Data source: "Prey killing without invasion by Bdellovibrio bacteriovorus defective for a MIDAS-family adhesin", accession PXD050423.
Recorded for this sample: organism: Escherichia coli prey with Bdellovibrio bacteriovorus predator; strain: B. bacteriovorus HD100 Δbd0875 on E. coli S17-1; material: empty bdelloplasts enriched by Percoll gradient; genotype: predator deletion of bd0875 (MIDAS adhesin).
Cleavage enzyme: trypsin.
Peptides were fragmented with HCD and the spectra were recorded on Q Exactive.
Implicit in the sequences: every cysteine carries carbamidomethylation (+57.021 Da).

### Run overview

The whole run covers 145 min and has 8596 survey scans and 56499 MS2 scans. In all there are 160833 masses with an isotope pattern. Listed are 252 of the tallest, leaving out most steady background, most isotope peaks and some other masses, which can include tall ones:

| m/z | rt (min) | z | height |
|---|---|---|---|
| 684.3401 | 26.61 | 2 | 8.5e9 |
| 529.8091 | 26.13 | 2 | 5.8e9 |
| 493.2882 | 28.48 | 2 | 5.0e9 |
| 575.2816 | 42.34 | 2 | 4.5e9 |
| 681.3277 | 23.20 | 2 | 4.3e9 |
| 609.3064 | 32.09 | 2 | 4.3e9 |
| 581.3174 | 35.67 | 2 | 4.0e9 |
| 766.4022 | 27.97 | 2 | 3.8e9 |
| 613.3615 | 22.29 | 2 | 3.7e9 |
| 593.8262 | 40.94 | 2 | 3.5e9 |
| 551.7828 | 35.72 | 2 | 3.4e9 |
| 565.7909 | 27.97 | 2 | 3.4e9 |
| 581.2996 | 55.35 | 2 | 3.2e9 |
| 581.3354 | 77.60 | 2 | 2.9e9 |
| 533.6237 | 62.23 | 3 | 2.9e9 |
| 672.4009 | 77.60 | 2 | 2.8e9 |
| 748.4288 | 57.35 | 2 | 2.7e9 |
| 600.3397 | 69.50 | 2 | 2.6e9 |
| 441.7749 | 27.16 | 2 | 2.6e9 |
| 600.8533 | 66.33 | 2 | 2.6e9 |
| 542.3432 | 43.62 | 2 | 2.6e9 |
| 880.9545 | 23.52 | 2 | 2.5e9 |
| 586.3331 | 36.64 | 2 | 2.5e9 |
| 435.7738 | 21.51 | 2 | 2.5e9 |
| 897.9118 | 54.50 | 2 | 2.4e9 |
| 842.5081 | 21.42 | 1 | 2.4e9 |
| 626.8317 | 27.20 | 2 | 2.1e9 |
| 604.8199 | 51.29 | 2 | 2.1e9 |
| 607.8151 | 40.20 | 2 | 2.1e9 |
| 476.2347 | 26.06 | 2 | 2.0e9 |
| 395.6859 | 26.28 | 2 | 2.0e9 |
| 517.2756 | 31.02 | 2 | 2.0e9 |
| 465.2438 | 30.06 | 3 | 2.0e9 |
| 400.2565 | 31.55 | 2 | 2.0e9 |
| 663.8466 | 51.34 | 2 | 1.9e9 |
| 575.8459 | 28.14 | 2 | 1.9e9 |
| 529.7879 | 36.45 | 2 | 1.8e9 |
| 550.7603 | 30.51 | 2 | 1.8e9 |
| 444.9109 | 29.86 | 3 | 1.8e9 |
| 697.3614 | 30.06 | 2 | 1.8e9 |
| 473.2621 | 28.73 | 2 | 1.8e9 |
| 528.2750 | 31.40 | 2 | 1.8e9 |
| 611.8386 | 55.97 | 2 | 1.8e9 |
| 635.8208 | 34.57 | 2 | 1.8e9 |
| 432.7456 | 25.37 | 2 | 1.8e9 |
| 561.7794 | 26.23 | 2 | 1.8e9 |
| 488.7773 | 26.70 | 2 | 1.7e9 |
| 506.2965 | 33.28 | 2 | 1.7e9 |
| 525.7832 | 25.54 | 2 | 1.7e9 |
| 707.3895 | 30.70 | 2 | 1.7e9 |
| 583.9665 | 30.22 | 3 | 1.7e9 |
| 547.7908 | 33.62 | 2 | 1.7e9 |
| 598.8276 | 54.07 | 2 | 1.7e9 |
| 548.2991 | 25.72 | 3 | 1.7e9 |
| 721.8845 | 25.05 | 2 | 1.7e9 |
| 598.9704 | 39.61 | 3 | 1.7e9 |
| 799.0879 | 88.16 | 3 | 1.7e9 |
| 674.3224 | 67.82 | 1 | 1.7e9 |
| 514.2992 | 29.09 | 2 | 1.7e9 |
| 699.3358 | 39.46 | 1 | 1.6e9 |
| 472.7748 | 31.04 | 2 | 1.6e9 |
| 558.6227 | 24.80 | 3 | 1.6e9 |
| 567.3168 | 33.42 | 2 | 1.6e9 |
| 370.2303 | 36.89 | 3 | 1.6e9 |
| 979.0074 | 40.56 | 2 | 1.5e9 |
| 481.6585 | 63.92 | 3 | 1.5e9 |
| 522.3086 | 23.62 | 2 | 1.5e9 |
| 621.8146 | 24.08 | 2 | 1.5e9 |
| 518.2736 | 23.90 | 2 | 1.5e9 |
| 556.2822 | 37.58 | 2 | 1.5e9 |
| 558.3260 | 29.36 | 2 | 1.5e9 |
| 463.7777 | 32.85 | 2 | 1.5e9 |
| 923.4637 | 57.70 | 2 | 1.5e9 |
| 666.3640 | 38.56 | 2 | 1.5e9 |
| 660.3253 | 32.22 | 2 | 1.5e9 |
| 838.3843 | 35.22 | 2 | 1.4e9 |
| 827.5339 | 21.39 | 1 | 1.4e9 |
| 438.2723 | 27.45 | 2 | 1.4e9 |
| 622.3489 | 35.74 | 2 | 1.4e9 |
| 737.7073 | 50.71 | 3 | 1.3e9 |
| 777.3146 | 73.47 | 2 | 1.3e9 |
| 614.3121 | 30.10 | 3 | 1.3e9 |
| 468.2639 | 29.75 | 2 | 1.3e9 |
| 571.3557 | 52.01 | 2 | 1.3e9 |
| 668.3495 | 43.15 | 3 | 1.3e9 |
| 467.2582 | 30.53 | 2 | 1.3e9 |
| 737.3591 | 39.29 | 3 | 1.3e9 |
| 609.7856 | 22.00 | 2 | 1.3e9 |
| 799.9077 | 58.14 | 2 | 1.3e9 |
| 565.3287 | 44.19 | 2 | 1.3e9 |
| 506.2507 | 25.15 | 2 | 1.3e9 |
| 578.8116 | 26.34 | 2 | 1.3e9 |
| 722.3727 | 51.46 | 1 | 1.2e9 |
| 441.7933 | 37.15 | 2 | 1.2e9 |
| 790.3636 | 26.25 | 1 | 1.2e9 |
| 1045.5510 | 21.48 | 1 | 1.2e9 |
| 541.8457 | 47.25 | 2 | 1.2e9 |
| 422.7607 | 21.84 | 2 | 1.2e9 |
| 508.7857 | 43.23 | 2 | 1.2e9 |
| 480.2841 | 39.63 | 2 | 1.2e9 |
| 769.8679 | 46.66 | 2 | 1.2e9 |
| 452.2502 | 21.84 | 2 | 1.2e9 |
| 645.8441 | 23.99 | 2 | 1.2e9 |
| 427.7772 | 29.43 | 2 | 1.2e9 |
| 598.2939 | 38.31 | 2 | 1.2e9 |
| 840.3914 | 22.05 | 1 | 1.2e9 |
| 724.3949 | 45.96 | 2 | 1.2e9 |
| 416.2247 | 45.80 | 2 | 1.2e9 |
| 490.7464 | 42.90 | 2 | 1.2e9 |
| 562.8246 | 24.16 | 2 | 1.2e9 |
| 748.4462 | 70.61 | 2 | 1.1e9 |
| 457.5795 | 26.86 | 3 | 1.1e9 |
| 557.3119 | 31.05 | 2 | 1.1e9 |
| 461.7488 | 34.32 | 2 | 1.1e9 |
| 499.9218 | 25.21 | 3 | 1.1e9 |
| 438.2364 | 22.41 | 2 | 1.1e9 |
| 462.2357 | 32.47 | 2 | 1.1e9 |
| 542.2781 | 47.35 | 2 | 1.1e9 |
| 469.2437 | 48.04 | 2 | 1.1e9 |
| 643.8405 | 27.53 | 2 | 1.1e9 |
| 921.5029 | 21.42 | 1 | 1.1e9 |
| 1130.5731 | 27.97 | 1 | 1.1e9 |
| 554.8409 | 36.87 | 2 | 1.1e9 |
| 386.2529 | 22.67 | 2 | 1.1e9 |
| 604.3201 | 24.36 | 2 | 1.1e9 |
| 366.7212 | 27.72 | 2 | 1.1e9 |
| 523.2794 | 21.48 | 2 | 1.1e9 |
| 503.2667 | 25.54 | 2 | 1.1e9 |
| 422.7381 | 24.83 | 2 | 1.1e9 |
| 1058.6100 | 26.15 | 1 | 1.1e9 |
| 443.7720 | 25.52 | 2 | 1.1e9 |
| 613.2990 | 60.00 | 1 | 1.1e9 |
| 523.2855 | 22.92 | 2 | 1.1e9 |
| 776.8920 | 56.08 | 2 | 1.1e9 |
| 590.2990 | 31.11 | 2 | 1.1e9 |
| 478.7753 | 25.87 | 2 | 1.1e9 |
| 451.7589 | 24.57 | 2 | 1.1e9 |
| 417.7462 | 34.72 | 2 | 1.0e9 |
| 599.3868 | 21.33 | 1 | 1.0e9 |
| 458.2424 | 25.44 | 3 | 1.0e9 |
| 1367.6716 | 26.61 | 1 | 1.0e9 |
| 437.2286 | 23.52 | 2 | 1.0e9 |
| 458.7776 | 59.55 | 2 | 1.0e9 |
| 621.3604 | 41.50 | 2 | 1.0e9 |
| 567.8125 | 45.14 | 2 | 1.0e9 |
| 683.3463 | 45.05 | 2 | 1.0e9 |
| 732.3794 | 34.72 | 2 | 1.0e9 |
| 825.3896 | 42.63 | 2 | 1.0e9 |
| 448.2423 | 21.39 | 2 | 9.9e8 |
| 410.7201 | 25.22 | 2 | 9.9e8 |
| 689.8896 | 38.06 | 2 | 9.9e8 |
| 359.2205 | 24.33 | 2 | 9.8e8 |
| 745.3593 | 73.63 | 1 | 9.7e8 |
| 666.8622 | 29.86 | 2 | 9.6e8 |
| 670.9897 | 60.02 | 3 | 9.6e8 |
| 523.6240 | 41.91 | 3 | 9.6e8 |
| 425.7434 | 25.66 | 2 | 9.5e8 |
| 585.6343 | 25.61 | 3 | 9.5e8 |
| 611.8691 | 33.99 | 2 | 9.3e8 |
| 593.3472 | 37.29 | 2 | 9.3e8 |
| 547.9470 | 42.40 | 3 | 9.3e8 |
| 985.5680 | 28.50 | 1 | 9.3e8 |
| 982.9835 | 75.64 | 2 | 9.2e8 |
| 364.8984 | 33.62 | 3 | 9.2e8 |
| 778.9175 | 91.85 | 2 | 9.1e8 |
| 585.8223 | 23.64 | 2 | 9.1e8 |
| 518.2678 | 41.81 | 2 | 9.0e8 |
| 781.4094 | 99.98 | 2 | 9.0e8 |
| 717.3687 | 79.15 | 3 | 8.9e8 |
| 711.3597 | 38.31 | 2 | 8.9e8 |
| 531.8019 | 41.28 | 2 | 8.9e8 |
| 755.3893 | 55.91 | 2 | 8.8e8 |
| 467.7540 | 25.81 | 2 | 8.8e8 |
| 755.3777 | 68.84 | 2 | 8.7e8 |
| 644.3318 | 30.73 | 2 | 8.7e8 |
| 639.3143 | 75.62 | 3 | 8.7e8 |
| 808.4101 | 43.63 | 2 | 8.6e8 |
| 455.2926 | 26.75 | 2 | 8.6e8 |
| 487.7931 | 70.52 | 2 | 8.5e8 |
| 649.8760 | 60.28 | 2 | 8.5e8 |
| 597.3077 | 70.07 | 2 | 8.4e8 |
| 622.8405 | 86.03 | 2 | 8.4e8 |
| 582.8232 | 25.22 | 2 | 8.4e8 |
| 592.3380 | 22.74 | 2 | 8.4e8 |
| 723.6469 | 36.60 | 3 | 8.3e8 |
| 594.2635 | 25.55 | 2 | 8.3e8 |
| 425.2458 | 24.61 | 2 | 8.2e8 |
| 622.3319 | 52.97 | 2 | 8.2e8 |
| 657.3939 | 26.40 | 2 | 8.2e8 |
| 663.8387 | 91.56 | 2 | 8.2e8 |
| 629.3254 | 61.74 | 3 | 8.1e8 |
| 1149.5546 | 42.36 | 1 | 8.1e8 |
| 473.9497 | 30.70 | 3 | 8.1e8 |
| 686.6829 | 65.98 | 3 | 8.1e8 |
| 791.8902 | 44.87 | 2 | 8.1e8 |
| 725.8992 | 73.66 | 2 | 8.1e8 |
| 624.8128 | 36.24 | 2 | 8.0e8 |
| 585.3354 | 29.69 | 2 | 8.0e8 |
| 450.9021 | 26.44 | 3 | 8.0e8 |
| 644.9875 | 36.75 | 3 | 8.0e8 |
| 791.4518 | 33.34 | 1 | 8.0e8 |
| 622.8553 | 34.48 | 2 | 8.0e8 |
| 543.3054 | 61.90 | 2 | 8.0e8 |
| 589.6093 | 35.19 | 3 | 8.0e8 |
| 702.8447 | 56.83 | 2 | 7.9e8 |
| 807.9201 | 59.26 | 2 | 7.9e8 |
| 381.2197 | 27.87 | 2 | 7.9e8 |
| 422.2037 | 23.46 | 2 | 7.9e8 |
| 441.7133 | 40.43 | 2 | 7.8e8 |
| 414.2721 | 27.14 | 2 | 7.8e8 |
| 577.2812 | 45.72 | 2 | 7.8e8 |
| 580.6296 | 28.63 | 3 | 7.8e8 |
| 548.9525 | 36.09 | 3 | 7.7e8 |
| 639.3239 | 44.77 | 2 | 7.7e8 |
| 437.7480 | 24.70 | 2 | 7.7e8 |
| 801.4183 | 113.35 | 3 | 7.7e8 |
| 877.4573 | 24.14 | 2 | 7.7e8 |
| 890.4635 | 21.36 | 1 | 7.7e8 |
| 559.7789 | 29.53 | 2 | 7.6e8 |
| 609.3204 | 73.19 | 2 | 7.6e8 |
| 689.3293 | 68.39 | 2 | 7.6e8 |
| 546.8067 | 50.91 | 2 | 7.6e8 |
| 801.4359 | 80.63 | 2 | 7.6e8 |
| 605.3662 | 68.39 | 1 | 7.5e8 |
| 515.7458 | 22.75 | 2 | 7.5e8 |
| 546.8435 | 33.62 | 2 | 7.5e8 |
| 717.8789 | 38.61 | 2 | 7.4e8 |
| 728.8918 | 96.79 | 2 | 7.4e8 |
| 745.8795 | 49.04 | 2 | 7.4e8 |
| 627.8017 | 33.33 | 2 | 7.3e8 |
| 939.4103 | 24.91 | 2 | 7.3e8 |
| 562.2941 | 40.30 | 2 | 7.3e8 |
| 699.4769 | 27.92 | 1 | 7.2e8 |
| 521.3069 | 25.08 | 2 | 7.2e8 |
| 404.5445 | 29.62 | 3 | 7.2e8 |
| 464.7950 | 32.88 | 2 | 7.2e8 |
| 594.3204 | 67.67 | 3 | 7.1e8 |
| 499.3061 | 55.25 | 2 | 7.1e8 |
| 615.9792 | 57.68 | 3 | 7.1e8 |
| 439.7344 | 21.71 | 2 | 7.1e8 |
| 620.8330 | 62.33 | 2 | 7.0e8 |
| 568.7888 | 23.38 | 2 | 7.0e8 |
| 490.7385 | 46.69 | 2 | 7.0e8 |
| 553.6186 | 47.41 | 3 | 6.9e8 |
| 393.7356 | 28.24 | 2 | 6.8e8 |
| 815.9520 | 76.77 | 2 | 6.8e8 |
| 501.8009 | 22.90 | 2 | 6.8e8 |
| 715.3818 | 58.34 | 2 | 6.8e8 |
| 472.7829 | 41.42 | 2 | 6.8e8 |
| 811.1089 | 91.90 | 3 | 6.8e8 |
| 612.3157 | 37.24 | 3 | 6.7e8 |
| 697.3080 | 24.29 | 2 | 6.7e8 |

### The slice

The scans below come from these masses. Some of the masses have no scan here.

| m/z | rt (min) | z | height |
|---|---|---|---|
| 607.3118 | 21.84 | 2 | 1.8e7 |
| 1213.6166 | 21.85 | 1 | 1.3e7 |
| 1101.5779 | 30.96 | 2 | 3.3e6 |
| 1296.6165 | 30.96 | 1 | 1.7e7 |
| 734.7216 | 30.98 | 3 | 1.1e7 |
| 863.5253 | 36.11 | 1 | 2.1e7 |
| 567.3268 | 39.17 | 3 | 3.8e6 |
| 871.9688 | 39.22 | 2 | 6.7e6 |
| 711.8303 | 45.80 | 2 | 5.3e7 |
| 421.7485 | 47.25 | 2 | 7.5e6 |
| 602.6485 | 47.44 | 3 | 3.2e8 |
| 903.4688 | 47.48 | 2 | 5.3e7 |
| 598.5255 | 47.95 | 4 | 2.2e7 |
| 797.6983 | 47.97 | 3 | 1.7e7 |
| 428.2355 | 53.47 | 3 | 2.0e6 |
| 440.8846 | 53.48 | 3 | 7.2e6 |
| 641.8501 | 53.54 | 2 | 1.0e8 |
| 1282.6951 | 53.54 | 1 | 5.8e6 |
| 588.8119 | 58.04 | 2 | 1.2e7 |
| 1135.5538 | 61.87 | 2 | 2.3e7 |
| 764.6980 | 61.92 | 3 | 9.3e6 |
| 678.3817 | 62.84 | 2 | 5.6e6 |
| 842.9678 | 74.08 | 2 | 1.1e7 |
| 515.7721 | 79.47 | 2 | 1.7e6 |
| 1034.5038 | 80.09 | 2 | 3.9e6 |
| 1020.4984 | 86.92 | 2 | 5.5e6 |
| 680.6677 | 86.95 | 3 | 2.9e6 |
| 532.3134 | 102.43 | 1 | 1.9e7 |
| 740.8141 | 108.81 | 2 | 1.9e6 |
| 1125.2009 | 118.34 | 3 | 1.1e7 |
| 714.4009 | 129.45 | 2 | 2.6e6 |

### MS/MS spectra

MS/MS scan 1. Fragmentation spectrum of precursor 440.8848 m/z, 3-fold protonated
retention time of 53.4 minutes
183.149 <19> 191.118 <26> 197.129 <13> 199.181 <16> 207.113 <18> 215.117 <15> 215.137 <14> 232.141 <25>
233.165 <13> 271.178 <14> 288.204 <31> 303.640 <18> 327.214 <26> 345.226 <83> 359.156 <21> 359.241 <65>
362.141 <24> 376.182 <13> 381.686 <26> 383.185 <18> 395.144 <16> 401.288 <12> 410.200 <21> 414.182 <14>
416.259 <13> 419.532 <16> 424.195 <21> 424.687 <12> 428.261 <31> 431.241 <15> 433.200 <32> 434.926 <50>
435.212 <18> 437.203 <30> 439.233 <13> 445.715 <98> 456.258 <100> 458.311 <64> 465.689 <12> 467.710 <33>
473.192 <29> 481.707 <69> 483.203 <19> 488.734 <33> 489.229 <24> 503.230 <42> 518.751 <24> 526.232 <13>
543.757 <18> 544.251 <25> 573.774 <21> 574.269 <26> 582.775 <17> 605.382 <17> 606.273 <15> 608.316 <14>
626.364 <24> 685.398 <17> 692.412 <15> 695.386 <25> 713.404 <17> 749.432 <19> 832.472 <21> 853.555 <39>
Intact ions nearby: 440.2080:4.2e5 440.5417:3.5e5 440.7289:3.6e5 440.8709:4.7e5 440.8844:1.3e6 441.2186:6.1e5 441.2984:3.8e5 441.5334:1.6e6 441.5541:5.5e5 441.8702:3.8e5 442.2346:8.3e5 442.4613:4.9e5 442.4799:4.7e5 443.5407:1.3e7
Plausible peptides:
* GVQPIAWGDALR with a calcium ion in place of two protons (+37.947 Da); the site is not settled (0.30)
Fragment ions:
ion	m/z
y2-NH3	271.178
y2	288.204
y3	359.241
parent-NH3³⁺	435.212
y9²⁺	518.751
y10-H2O²⁺	573.774
y10-NH3²⁺	574.269
y10²⁺	582.775

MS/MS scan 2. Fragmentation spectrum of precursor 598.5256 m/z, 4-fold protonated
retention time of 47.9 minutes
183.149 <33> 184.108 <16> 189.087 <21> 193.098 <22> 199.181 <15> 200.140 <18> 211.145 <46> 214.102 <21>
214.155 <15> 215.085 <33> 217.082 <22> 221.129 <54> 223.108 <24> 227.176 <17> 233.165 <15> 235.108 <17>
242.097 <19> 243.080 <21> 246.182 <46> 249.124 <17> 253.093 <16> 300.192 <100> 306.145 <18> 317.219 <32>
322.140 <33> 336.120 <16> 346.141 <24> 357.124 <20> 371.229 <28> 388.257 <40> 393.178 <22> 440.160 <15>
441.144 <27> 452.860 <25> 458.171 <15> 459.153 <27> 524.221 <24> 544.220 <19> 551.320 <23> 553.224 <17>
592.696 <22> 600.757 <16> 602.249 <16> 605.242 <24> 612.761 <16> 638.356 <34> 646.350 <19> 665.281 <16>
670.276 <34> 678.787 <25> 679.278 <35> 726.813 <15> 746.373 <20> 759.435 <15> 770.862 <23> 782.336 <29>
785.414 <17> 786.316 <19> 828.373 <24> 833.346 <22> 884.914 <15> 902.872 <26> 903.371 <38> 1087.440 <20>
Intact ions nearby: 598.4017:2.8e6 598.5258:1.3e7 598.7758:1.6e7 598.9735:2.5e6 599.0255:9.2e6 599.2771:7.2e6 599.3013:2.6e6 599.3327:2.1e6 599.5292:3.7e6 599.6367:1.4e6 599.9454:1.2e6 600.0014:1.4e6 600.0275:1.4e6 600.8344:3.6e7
Plausible peptides:
* QMDTFIDHDRDMTFSYAAVK (0.90)
Fragment ions:
ion	m/z
b2-H2O	242.097
b2-NH3	243.080
y2	246.182
y3-NH3	300.192
internal YAA	306.145
y3	317.219
internal SYA	322.140
b3-H2O	357.124
y4-NH3	371.229
y4	388.257
internal SYAA	393.178
b4-H2O	458.171
b4-NH3	459.153
internal DHDR	524.221
y5	551.320
b5-H2O	605.242
y6	638.356
b11-H2O²⁺	678.787
b11-NH3²⁺	679.278
y13²⁺	770.862
y7	785.414
y14²⁺	828.373
b7-H2O	833.346
y15²⁺	884.914

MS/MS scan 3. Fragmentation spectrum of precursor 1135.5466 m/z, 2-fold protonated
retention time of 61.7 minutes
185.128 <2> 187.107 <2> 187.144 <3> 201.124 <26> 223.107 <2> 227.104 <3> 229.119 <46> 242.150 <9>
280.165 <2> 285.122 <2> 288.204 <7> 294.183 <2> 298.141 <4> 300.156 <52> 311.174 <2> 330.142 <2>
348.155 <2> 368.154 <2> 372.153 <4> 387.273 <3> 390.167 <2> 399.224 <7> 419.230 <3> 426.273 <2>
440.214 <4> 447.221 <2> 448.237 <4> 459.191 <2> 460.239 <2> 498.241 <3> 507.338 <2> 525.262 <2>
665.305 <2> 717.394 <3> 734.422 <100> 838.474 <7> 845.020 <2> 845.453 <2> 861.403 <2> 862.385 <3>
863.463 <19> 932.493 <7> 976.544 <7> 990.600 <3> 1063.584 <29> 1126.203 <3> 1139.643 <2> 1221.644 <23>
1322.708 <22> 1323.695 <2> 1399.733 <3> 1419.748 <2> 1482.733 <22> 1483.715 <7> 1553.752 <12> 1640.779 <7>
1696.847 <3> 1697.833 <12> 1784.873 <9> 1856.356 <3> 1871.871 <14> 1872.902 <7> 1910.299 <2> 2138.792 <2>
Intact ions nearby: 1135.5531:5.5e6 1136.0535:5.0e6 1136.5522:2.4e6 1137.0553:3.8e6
Plausible peptides:
* DLAVSSGSACTSASLEPSYVLR (0.90)
Fragment ions:
ion	m/z
internal LA	185.128
internal VS	187.107
a2	201.124
internal EP	227.104
b2	229.119
y2	288.204
b3	300.156
internal PSY	348.155
y3	387.273
b4	399.224
y6-NH3	717.394
y6	734.422
y7-H2O	845.453
y7	863.463
y8	976.544
y9	1063.584
y11	1221.644
y12	1322.708
y13	1482.733
y14	1553.752
y15	1640.779
y16	1697.833
y17	1784.873
y18	1871.871

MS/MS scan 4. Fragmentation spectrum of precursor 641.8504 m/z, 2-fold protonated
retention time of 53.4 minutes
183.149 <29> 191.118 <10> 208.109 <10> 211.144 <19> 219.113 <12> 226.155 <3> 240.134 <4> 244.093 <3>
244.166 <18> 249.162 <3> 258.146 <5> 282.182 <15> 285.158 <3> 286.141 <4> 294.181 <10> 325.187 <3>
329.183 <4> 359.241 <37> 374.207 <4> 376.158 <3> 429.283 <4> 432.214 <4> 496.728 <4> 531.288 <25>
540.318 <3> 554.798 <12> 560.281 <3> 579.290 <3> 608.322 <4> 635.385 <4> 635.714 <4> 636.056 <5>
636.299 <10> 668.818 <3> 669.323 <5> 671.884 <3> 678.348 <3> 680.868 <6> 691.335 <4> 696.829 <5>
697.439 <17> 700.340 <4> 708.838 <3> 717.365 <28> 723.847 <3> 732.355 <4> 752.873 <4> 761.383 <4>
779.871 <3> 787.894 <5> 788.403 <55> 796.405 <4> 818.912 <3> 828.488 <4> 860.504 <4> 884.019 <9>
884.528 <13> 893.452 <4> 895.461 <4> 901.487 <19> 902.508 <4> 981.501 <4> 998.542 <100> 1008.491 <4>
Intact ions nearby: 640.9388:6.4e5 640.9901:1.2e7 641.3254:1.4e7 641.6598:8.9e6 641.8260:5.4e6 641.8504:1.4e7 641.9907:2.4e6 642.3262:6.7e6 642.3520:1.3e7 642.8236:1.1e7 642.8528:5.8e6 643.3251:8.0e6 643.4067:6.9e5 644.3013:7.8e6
Plausible peptides:
* GVQPIAWGDALR (0.99)
Fragment ions:
ion	m/z
internal PI-CO	183.149
internal PI	211.144
internal GDA	244.093
internal PIA	282.182
b3	285.158
internal VQP	325.187
y3	359.241
y5	531.288
y10-H2O²⁺	554.798
y6-NH3	700.340
y6	717.365
y7	788.403
y8	901.487
y9-NH3	981.501
y9	998.542

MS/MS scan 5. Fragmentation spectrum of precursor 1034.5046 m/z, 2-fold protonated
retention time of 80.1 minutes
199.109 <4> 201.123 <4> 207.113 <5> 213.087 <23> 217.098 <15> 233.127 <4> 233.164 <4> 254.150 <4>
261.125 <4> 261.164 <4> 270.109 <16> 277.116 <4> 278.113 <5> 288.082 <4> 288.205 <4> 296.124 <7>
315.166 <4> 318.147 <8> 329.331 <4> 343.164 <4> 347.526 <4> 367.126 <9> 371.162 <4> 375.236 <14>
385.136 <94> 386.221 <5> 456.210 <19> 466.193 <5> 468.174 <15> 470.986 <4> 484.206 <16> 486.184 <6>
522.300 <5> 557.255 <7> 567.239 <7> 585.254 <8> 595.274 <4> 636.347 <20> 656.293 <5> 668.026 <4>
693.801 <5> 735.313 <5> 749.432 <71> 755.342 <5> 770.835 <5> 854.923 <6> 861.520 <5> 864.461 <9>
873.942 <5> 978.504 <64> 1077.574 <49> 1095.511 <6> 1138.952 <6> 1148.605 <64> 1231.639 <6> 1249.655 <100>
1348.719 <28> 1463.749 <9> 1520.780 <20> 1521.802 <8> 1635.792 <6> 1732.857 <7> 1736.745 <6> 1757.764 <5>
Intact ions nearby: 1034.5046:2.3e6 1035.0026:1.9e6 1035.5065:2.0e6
Plausible peptides:
* FSTPDGDVTAVNDLNFSLR (0.99)
Fragment ions:
ion	m/z
internal TP	199.109
internal VT	201.123
a2	207.113
internal PD	213.087
b2-H2O	217.098
internal PDG	270.109
internal DGD	288.082
y2	288.205
b3-H2O	318.147
internal NDL	343.164
y3	375.236
internal PDGD	385.136
internal PDGDV	484.206
y4	522.300
internal PDGDVT	585.254
y5	636.347
y6	749.432
y7	864.461
y8	978.504
y9	1077.574
y10	1148.605
y11-H2O	1231.639
y11	1249.655
y12	1348.719
y13	1463.749
y14	1520.780
y15	1635.792
y16	1732.857

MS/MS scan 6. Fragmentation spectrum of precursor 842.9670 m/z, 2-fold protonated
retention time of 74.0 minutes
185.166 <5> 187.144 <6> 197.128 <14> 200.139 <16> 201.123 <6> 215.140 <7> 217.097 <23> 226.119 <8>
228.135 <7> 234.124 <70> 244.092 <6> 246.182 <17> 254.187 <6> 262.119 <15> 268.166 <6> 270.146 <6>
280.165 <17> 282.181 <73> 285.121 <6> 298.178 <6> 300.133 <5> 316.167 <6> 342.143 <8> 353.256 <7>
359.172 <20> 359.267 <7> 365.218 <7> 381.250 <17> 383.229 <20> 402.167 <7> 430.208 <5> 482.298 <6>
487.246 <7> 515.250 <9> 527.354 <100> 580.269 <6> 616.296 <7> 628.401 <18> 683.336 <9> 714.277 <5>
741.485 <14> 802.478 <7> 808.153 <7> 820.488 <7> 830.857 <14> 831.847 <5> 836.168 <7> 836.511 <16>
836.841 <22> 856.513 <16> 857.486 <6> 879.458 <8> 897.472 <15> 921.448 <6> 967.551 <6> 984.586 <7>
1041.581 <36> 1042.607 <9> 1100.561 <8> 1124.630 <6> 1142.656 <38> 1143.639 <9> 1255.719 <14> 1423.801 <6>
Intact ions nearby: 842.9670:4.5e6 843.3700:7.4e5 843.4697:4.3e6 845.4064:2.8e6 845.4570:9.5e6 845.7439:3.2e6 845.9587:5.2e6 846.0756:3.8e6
Plausible peptides:
* NFPALTGQDLTPALVK (0.99)
Fragment ions:
ion	m/z
internal LT-CO	187.144
internal LT-H2O	197.128
internal LT	215.140
a2	234.124
internal QD	244.092
y2	246.182
b2	262.119
internal TPA	270.146
internal PAL	282.181
internal FPA	316.167
b3-NH3	342.143
b3	359.172
y3	359.267
internal PALV	381.250
internal PALT	383.229
b4	430.208
y5	527.354
y6	628.401
y7	741.485
y8	856.513
y9-NH3	967.551
y9	984.586
y10	1041.581
y11-H2O	1124.630
y11	1142.656
y12	1255.719
y14	1423.801

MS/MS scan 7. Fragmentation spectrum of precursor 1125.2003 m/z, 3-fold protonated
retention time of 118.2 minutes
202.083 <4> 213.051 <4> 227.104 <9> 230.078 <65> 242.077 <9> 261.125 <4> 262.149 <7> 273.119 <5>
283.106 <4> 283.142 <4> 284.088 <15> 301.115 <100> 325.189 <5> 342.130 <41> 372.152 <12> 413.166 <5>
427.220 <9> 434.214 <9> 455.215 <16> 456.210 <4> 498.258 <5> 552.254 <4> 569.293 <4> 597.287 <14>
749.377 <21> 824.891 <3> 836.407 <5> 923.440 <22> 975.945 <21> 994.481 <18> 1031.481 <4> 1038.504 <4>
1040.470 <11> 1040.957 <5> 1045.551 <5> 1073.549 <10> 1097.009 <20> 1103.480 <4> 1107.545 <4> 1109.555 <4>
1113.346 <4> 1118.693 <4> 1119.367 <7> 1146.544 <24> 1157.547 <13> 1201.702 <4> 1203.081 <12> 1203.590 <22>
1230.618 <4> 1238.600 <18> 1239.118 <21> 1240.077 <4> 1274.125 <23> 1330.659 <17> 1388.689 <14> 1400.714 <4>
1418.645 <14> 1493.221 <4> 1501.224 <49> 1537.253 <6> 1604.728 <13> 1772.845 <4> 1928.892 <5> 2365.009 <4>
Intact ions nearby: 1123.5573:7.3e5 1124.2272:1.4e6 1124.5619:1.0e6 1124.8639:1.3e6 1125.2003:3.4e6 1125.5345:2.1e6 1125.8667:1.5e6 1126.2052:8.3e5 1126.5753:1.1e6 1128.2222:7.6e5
Plausible peptides: unidentified

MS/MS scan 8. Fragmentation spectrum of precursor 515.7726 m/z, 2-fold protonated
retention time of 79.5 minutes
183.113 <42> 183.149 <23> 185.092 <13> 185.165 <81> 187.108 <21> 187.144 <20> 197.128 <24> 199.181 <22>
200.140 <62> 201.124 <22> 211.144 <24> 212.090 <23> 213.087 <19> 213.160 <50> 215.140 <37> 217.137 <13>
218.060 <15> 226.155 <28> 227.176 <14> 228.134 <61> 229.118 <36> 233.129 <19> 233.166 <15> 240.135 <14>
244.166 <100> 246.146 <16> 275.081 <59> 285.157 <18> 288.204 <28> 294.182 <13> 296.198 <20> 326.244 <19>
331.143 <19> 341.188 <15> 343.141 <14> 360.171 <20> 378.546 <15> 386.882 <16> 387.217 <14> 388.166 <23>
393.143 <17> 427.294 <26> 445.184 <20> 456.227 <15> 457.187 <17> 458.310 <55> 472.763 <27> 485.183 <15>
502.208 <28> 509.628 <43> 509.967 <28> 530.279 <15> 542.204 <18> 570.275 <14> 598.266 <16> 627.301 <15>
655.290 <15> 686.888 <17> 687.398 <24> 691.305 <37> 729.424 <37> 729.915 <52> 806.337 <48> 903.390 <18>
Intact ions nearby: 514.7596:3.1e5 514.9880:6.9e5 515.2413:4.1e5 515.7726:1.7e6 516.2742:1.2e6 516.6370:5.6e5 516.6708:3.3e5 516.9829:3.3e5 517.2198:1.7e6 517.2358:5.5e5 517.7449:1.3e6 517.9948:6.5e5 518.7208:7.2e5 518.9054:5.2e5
Plausible peptides:
* GLCGGLNINL (0.75)
Fragment ions:
ion	m/z
y2-H2O	228.134
y2-NH3	229.118
y2	246.146
b3	331.143
a4	360.171
b4	388.166
b5	445.184
b7-NH3	655.290

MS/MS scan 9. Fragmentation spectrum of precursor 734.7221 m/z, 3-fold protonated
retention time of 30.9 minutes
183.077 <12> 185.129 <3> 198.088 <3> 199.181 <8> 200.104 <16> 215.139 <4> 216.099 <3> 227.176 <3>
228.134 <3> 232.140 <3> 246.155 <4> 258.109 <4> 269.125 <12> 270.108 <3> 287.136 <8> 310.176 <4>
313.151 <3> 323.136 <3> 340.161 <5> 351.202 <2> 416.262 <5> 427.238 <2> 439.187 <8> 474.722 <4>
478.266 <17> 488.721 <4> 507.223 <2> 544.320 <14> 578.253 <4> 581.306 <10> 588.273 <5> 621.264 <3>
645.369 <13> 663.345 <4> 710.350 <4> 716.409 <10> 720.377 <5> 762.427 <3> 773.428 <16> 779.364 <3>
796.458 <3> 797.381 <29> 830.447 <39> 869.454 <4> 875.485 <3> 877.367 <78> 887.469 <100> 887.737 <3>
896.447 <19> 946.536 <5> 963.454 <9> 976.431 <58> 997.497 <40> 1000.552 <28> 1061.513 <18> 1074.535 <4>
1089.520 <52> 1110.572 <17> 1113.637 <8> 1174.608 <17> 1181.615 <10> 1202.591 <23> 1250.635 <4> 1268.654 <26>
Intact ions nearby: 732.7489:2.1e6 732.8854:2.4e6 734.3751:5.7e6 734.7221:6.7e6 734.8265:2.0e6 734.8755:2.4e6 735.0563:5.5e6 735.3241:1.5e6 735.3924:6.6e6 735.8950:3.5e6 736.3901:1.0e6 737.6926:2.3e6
Plausible peptides:
* TRDSQSSDVIIIGGGATGAGIAR (0.99)
Fragment ions:
ion	m/z
internal IA	185.129
internal SQ-H2O	198.088
internal II-CO	199.181
internal SQ	216.099
internal II	227.176
internal IGG	228.134
y2	246.155
internal GGAT	287.136
y4	416.262
b8²⁺	439.187
b9²⁺	488.721
y6	544.320
b5	588.273
y7	645.369
y8	716.409
y9	773.428
y10	830.447
y11-H2O	869.454
b8	877.367
y11	887.469
b9	976.431
y12	1000.552
b10	1089.520
y13	1113.637
a11	1174.608
b11	1202.591

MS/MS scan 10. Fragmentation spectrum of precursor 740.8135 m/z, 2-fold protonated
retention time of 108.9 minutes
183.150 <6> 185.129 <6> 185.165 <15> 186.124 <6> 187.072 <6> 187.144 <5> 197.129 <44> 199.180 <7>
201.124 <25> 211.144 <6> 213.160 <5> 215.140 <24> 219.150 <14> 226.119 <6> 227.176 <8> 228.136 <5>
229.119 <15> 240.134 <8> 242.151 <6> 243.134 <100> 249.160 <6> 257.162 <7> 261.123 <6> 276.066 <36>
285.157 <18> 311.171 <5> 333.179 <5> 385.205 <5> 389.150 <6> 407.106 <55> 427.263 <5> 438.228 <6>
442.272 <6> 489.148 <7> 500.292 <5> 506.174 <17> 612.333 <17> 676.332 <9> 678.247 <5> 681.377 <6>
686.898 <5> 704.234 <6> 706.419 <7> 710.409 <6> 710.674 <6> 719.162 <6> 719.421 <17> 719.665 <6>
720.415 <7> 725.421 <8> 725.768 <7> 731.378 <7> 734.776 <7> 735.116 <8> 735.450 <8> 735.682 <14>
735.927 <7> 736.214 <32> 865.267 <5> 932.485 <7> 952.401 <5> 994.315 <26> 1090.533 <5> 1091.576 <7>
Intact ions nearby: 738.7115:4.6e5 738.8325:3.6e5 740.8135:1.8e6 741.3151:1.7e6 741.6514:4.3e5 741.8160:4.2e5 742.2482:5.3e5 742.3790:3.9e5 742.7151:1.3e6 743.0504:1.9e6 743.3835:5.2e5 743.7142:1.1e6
Plausible peptides:
* CDMVDDEELLEL (0.99)
Fragment ions:
ion	m/z
y2-H2O	243.134
b2	276.066
b3	407.106
internal DDEE	489.148
b4	506.174
b7	865.267
b8	994.315

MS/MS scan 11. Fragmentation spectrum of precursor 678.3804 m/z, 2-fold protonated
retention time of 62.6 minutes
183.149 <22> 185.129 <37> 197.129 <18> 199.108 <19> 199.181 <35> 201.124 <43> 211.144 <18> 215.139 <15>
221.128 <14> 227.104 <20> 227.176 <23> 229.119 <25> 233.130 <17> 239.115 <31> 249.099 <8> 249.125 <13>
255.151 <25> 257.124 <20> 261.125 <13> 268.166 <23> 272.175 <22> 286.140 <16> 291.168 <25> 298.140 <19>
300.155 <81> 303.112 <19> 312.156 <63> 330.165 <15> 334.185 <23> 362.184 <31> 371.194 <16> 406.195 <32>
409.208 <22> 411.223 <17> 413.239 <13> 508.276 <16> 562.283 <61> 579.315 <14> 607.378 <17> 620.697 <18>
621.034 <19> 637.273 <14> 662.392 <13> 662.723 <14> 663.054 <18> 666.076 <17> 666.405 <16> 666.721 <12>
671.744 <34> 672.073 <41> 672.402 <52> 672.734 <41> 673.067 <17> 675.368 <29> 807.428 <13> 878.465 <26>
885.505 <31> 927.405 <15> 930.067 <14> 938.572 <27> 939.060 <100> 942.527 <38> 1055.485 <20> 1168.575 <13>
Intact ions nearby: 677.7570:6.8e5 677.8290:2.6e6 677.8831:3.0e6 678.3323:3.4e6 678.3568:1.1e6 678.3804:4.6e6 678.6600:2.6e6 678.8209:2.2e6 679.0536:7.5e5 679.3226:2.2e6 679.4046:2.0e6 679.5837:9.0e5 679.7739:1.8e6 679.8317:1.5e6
Plausible peptides:
* LADLGPLIGVDSGK with an M+1 precursor (0.90)
Fragment ions:
ion	m/z
b2	185.129
internal LGP	268.166
internal DLG	286.140
y3	291.168
b3	300.155
y4	406.195
b4	413.239
y6	562.283
b7-H2O	662.392
y7	675.368
y9	885.505
y10	942.527

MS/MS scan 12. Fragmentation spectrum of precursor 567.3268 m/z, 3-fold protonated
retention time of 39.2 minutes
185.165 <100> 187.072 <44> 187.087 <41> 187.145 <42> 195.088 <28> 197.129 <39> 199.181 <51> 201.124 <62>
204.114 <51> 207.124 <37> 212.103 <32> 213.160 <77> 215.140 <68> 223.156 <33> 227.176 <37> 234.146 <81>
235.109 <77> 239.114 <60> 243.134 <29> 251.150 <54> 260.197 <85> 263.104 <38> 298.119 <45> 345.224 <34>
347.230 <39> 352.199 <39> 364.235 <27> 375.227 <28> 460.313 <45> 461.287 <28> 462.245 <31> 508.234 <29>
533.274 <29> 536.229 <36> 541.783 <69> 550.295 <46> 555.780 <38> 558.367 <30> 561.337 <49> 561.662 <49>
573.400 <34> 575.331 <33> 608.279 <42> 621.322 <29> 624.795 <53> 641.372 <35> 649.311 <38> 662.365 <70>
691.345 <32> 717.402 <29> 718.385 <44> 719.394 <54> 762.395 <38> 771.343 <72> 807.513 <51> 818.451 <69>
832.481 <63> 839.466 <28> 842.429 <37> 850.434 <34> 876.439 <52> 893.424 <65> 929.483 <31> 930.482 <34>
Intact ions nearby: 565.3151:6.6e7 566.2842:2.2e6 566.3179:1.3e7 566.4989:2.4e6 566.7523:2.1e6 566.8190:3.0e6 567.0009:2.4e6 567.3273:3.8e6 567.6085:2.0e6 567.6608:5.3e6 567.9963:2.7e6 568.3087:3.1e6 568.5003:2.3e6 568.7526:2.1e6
Plausible peptides:
* WQTHLINPHIILSK (0.90)
Fragment ions:
ion	m/z
y2	234.146
b2-NH3	298.119
y3	347.230
y4	460.313
b4-NH3	536.229
b9-NH3²⁺	555.780
y5	573.400
b5-NH3	649.311
b6-NH3	762.395
y7	807.513
b7-NH3	876.439

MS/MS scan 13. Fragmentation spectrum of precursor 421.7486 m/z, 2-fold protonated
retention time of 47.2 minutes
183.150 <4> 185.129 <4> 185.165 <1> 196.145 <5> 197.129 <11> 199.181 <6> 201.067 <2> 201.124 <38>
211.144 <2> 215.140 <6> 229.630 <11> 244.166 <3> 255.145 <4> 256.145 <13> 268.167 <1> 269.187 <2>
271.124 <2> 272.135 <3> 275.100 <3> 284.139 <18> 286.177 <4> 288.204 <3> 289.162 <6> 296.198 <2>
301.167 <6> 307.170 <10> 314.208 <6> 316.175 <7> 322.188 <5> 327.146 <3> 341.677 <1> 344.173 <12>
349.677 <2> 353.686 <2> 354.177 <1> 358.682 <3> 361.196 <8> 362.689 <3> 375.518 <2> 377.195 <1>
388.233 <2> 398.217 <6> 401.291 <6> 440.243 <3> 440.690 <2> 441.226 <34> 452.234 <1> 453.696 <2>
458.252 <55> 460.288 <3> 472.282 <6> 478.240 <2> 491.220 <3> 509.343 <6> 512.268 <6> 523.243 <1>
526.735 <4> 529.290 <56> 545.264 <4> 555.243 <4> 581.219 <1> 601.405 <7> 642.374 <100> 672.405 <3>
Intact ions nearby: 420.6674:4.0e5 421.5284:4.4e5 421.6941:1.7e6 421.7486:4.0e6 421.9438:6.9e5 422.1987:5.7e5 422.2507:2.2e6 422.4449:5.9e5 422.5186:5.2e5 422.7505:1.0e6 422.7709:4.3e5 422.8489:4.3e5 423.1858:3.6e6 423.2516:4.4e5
Plausible peptides:
* SLLAPWR (0.95)
Fragment ions:
ion	m/z
internal LA	185.129
b2	201.124
internal PW-CO	256.145
internal PW	284.139
b3-H2O	296.198
b3	314.208
y2-NH3	344.173
y2	361.196
y3-H2O	440.243
y3-NH3	441.226
y3	458.252
y4-NH3	512.268
y4	529.290
y5	642.374

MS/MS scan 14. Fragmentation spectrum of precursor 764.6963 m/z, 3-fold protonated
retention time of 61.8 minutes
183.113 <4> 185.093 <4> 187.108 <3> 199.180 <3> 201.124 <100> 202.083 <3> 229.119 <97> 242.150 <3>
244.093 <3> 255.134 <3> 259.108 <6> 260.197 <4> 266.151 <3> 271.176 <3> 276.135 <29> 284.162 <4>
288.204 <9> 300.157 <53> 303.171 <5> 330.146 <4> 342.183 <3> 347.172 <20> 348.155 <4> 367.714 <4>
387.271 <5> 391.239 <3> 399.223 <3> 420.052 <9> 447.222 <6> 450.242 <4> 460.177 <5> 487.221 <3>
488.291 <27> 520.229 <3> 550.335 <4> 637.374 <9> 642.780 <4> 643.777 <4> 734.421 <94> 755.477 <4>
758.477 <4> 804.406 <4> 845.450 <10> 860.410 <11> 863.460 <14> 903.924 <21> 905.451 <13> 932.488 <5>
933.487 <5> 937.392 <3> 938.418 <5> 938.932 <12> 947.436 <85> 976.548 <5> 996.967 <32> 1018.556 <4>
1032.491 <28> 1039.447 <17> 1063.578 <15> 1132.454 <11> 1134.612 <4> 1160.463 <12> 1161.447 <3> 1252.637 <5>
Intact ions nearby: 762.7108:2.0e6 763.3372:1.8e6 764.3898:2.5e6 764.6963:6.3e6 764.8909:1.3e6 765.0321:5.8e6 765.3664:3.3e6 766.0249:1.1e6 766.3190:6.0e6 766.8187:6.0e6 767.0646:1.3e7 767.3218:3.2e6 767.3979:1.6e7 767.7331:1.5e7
Plausible peptides: no confident match

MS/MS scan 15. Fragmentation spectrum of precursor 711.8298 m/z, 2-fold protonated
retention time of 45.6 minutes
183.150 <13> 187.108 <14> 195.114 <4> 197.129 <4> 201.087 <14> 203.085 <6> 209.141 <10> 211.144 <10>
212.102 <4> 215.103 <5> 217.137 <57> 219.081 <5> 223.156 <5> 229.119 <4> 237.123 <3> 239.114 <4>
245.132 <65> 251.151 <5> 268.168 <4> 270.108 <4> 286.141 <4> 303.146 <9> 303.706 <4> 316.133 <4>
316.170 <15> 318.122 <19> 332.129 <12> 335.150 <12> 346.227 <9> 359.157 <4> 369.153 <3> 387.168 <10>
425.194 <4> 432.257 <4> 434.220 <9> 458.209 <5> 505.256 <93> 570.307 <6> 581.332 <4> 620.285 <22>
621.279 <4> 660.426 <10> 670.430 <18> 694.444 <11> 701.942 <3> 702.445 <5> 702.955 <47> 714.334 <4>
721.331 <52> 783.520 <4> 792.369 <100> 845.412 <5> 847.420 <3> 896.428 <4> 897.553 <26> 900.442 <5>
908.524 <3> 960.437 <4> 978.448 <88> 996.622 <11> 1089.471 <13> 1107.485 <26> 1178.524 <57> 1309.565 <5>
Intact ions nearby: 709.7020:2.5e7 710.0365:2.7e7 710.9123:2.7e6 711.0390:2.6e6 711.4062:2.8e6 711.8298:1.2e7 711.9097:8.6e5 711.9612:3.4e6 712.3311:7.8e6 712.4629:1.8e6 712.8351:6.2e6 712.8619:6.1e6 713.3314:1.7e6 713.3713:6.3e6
Plausible peptides:
* LMAEWATDAVCR (0.99)
Fragment ions:
ion	m/z
internal AE	201.087
internal MA	203.085
a2	217.137
b2	245.132
internal DAV	286.141
b3	316.170
y2-NH3	318.122
internal MAE	332.129
y2	335.150
internal ATDA	359.157
internal AEW	387.168
y3	434.220
y4	505.256
y5	620.285
y6	721.331
y7	792.369
y8-H2O	960.437
y8	978.448
y9-H2O	1089.471
y9	1107.485
y10	1178.524
y11	1309.565
Probably mixed in: WTHVNIPLVVSR, 2+, precursor 710.91. Ions: b3 425.194, y6 670.430, y8 897.553, y9 996.622

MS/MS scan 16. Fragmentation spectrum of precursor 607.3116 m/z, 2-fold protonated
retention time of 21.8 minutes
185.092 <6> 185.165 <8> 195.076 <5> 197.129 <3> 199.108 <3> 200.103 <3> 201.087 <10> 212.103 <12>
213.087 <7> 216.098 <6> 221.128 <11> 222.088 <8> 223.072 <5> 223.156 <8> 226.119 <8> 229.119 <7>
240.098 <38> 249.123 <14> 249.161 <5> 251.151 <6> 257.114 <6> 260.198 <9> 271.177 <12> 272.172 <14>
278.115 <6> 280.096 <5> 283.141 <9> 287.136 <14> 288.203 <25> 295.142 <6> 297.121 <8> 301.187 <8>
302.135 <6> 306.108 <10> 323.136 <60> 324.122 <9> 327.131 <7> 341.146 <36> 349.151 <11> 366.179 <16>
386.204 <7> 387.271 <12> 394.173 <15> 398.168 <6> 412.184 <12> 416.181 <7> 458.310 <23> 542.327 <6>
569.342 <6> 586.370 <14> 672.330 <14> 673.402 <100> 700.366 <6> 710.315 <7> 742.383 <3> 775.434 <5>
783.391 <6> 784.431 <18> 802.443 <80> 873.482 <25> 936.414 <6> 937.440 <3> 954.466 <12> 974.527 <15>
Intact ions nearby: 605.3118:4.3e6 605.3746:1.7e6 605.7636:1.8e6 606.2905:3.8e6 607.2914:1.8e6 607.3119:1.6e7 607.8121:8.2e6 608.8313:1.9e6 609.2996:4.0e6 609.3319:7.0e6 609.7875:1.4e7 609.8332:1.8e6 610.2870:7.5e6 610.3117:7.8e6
Plausible peptides:
* (pyro)-QQTAESQAVIR (0.99)
Fragment ions:
ion	m/z
internal QA	200.103
internal AE	201.087
a2	212.103
internal SQ	216.098
b2-H2O	222.088
b2-NH3	223.072
b2	240.098
y2-NH3	271.177
internal SQA	287.136
y2	288.203
internal TAE	302.135
b3-H2O	323.136
b3-NH3	324.122
b3	341.146
internal SQAV	386.204
y3	387.271
b4-H2O	394.173
b4	412.184
internal AESQ	416.181
y4	458.310
y5-NH3	569.342
y5	586.370
y6	673.402
y7-H2O	784.431
y7	802.443
y8	873.482
y9	974.527

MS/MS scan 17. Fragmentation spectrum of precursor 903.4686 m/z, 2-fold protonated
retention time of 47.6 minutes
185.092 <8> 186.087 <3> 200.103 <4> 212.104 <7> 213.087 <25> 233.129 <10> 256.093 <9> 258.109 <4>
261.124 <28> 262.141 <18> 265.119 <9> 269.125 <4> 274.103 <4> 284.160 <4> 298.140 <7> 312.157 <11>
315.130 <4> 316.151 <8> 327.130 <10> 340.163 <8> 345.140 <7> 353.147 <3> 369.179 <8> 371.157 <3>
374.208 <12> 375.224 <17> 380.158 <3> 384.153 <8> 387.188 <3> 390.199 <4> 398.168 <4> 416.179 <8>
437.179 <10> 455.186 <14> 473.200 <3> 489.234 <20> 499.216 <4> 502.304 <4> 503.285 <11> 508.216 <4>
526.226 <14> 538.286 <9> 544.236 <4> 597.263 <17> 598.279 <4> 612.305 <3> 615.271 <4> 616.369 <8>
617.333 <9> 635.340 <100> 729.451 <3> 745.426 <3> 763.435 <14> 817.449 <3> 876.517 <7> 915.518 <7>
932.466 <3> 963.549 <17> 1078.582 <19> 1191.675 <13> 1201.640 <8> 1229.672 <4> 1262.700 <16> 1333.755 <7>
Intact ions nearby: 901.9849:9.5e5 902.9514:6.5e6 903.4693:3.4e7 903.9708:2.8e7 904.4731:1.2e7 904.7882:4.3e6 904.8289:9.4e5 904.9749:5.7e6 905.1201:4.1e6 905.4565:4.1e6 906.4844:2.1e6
Plausible peptides:
* AGAGTDAAIDSLKPYLDK (0.99)
Fragment ions:
ion	m/z
internal GAG	186.087
b3	200.103
internal PY-CO	233.129
internal GTD-H2O	256.093
internal DAA	258.109
internal PY	261.124
y2	262.141
internal GTD	274.103
internal IDS-H2O	298.140
internal IDS	316.151
b5-H2O	340.163
internal AGTD	345.140
internal PYL	374.208
y3	375.224
internal AIDS	387.188
b6-H2O	455.186
b6	473.200
internal PYLD	489.234
internal LKPY	502.304
b7-H2O	526.226
y4	538.286
b7	544.236
b8-H2O	597.263
b8	615.271
y5-H2O	617.333
y5	635.340
y6-H2O	745.426
y6	763.435
y7	876.517
y8	963.549
y9	1078.582
y10	1191.675
y11	1262.700
y12	1333.755
Probably mixed in: YEPDVSAQGELILNEK, 2+, precursor 902.95. Ions: y3 390.199, y4 503.285, y5 616.369, y6 729.451, y8 915.518, y11 1201.640

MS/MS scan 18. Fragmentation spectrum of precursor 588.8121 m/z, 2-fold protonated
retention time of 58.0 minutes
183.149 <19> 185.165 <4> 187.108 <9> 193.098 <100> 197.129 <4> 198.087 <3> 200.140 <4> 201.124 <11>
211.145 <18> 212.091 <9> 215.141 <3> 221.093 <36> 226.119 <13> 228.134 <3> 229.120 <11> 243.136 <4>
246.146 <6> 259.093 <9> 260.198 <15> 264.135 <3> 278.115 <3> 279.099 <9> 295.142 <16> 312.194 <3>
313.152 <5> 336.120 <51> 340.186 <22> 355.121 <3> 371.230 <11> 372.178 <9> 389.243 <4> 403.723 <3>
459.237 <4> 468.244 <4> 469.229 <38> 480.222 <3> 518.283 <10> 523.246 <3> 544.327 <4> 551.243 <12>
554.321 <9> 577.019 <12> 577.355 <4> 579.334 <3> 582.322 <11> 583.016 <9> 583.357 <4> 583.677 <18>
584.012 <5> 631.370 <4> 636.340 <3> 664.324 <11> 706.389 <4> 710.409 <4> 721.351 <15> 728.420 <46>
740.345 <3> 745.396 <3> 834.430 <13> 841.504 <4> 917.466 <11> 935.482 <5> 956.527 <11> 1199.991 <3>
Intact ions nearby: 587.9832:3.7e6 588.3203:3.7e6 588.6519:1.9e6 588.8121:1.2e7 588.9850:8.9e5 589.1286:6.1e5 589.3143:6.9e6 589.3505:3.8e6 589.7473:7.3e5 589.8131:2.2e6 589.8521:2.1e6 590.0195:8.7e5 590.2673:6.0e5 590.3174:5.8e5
Plausible peptides:
* GYDLPLEELK (0.99)
Fragment ions:
ion	m/z
internal LP-CO	183.149
a2	193.098
internal DL-CO	201.124
internal LP	211.145
internal LE-CO	215.141
b2	221.093
internal DL	229.120
internal LE	243.136
internal EE	259.093
y2	260.198
internal YD	279.099
b3	336.120
internal PLE	340.186
y3-H2O	371.230
internal LEE	372.178
y3	389.243
internal PLEE	469.229
y4	518.283
y5	631.370
y6-H2O	710.409
y6	728.420
y7	841.504
y8	956.527

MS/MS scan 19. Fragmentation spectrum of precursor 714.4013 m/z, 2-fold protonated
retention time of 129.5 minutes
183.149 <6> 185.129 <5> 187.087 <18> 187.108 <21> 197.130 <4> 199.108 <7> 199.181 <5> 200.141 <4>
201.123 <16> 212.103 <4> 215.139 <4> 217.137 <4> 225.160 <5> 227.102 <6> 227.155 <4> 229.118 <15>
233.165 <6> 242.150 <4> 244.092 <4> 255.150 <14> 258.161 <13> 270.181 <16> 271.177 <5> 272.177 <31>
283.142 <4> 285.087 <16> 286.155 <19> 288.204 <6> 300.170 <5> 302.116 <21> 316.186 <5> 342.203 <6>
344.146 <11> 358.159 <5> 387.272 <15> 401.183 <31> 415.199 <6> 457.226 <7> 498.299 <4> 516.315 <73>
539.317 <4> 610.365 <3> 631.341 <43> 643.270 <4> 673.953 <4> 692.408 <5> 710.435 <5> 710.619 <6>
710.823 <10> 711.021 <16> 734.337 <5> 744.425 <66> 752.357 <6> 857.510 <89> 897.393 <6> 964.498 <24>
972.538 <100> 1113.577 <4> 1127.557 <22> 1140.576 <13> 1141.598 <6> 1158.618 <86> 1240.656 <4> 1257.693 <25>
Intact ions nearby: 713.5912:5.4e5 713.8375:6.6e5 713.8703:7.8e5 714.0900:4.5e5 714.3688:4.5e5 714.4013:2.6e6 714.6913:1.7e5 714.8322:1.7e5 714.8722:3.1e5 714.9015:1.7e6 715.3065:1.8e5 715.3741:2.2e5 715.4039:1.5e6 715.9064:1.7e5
Plausible peptides:
* AVVWDILDEVIR (0.99)
Fragment ions:
ion	m/z
internal DI-CO	201.123
internal DI	229.118
internal VW-CO	258.161
b3	270.181
y2-NH3	271.177
internal VW	286.155
y2	288.204
internal WD	302.116
internal DIL	342.203
internal DEV	344.146
internal LDE	358.159
y3	387.272
internal VWD	401.183
internal WDI	415.199
internal DILD	457.226
y4-H2O	498.299
y4	516.315
y5	631.341
y6	744.425
y7	857.510
y8	972.538
y9-NH3	1141.598
y9	1158.618
y10-NH3	1240.656
y10	1257.693

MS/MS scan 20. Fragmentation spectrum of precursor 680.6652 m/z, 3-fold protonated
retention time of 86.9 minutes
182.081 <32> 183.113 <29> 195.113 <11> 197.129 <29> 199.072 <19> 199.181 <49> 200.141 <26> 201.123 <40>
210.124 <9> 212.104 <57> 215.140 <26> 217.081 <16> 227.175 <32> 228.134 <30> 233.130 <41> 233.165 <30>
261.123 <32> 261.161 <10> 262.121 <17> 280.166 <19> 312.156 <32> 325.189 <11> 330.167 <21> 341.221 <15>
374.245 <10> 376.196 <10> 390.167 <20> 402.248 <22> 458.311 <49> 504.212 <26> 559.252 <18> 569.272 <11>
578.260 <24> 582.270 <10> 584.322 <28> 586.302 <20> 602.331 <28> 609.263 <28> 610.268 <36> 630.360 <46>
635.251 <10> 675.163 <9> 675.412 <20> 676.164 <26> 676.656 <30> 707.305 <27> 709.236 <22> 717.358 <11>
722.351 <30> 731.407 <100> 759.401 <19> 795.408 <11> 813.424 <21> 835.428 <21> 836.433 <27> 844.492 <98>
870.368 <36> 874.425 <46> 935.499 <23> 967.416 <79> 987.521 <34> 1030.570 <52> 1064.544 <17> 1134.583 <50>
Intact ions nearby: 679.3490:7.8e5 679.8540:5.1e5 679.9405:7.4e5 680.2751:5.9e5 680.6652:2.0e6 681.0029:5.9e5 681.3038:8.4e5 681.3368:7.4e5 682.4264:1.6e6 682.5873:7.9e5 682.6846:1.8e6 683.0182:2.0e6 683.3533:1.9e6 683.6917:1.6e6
Plausible peptides:
* QVIFNPNLFPYENMEGK (0.90)
Fragment ions:
ion	m/z
a2	200.141
b2-H2O	210.124
b2	228.134
b3	341.221
y5	578.260
b5-H2O	584.322
b5	602.331
y6	707.305
b7-H2O	795.408
b7	813.424
y7	870.368
y8	967.416

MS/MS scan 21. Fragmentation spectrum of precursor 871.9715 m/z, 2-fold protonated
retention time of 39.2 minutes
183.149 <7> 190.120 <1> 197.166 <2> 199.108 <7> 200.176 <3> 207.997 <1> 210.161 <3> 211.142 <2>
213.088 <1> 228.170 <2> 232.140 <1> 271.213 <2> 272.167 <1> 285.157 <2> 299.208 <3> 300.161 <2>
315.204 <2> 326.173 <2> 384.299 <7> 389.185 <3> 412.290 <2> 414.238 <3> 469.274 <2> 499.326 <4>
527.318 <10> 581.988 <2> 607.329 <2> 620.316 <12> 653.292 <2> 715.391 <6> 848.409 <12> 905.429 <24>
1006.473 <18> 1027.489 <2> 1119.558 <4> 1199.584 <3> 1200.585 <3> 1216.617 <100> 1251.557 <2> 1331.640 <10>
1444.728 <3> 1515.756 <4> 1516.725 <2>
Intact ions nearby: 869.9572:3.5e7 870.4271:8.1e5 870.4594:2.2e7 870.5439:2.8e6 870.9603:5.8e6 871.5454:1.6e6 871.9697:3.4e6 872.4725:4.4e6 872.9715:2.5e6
Plausible peptides:
* ISVGVAPLTPEFGHYR (0.70)
Fragment ions:
ion	m/z
internal PL-CO	183.149
internal TP	199.108
internal PL	211.142
a6	499.326
b6	527.318
y7	905.429
y8	1006.473
y9	1119.558
y10-NH3	1199.584
y10-NH3 13C	1200.585
y10	1216.617

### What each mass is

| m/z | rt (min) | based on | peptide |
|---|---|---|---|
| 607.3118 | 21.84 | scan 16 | (pyro)-QQTAESQAVIR |
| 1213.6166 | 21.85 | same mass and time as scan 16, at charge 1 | (pyro)-QQTAESQAVIR |
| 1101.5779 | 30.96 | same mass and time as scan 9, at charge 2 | TRDSQSSDVIIIGGGATGAGIAR |
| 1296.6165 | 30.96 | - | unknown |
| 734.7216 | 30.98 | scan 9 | TRDSQSSDVIIIGGGATGAGIAR |
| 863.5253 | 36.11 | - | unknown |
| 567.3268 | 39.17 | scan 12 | WQTHLINPHIILSK |
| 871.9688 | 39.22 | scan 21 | ISVGVAPLTPEFGHYR (uncertain) |
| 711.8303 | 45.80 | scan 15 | LMAEWATDAVCR |
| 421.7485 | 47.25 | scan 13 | SLLAPWR |
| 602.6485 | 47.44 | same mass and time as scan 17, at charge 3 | AGAGTDAAIDSLKPYLDK |
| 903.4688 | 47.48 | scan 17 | AGAGTDAAIDSLKPYLDK |
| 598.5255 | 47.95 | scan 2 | QMDTFIDHDRDMTFSYAAVK |
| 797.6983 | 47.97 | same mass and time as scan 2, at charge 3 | QMDTFIDHDRDMTFSYAAVK |
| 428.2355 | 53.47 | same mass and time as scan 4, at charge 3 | GVQPIAWGDALR |
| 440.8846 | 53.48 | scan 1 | GVQPIAWGDALR with a calcium ion in place of two protons (+37.947 Da); the site is not settled (only a guess) |
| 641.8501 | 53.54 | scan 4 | GVQPIAWGDALR |
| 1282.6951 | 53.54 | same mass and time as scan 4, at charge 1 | GVQPIAWGDALR |
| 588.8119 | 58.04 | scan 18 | GYDLPLEELK |
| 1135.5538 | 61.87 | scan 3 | DLAVSSGSACTSASLEPSYVLR |
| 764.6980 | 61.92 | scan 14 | unknown |
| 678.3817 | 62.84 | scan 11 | LADLGPLIGVDSGK with an M+1 precursor |
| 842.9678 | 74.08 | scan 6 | NFPALTGQDLTPALVK |
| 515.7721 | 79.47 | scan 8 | GLCGGLNINL (uncertain) |
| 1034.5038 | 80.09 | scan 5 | FSTPDGDVTAVNDLNFSLR |
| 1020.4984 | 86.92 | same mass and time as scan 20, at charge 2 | QVIFNPNLFPYENMEGK |
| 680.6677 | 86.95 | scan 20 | QVIFNPNLFPYENMEGK |
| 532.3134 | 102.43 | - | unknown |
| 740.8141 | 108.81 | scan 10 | CDMVDDEELLEL |
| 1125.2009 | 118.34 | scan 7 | unknown |
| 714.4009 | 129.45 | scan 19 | AVVWDILDEVIR |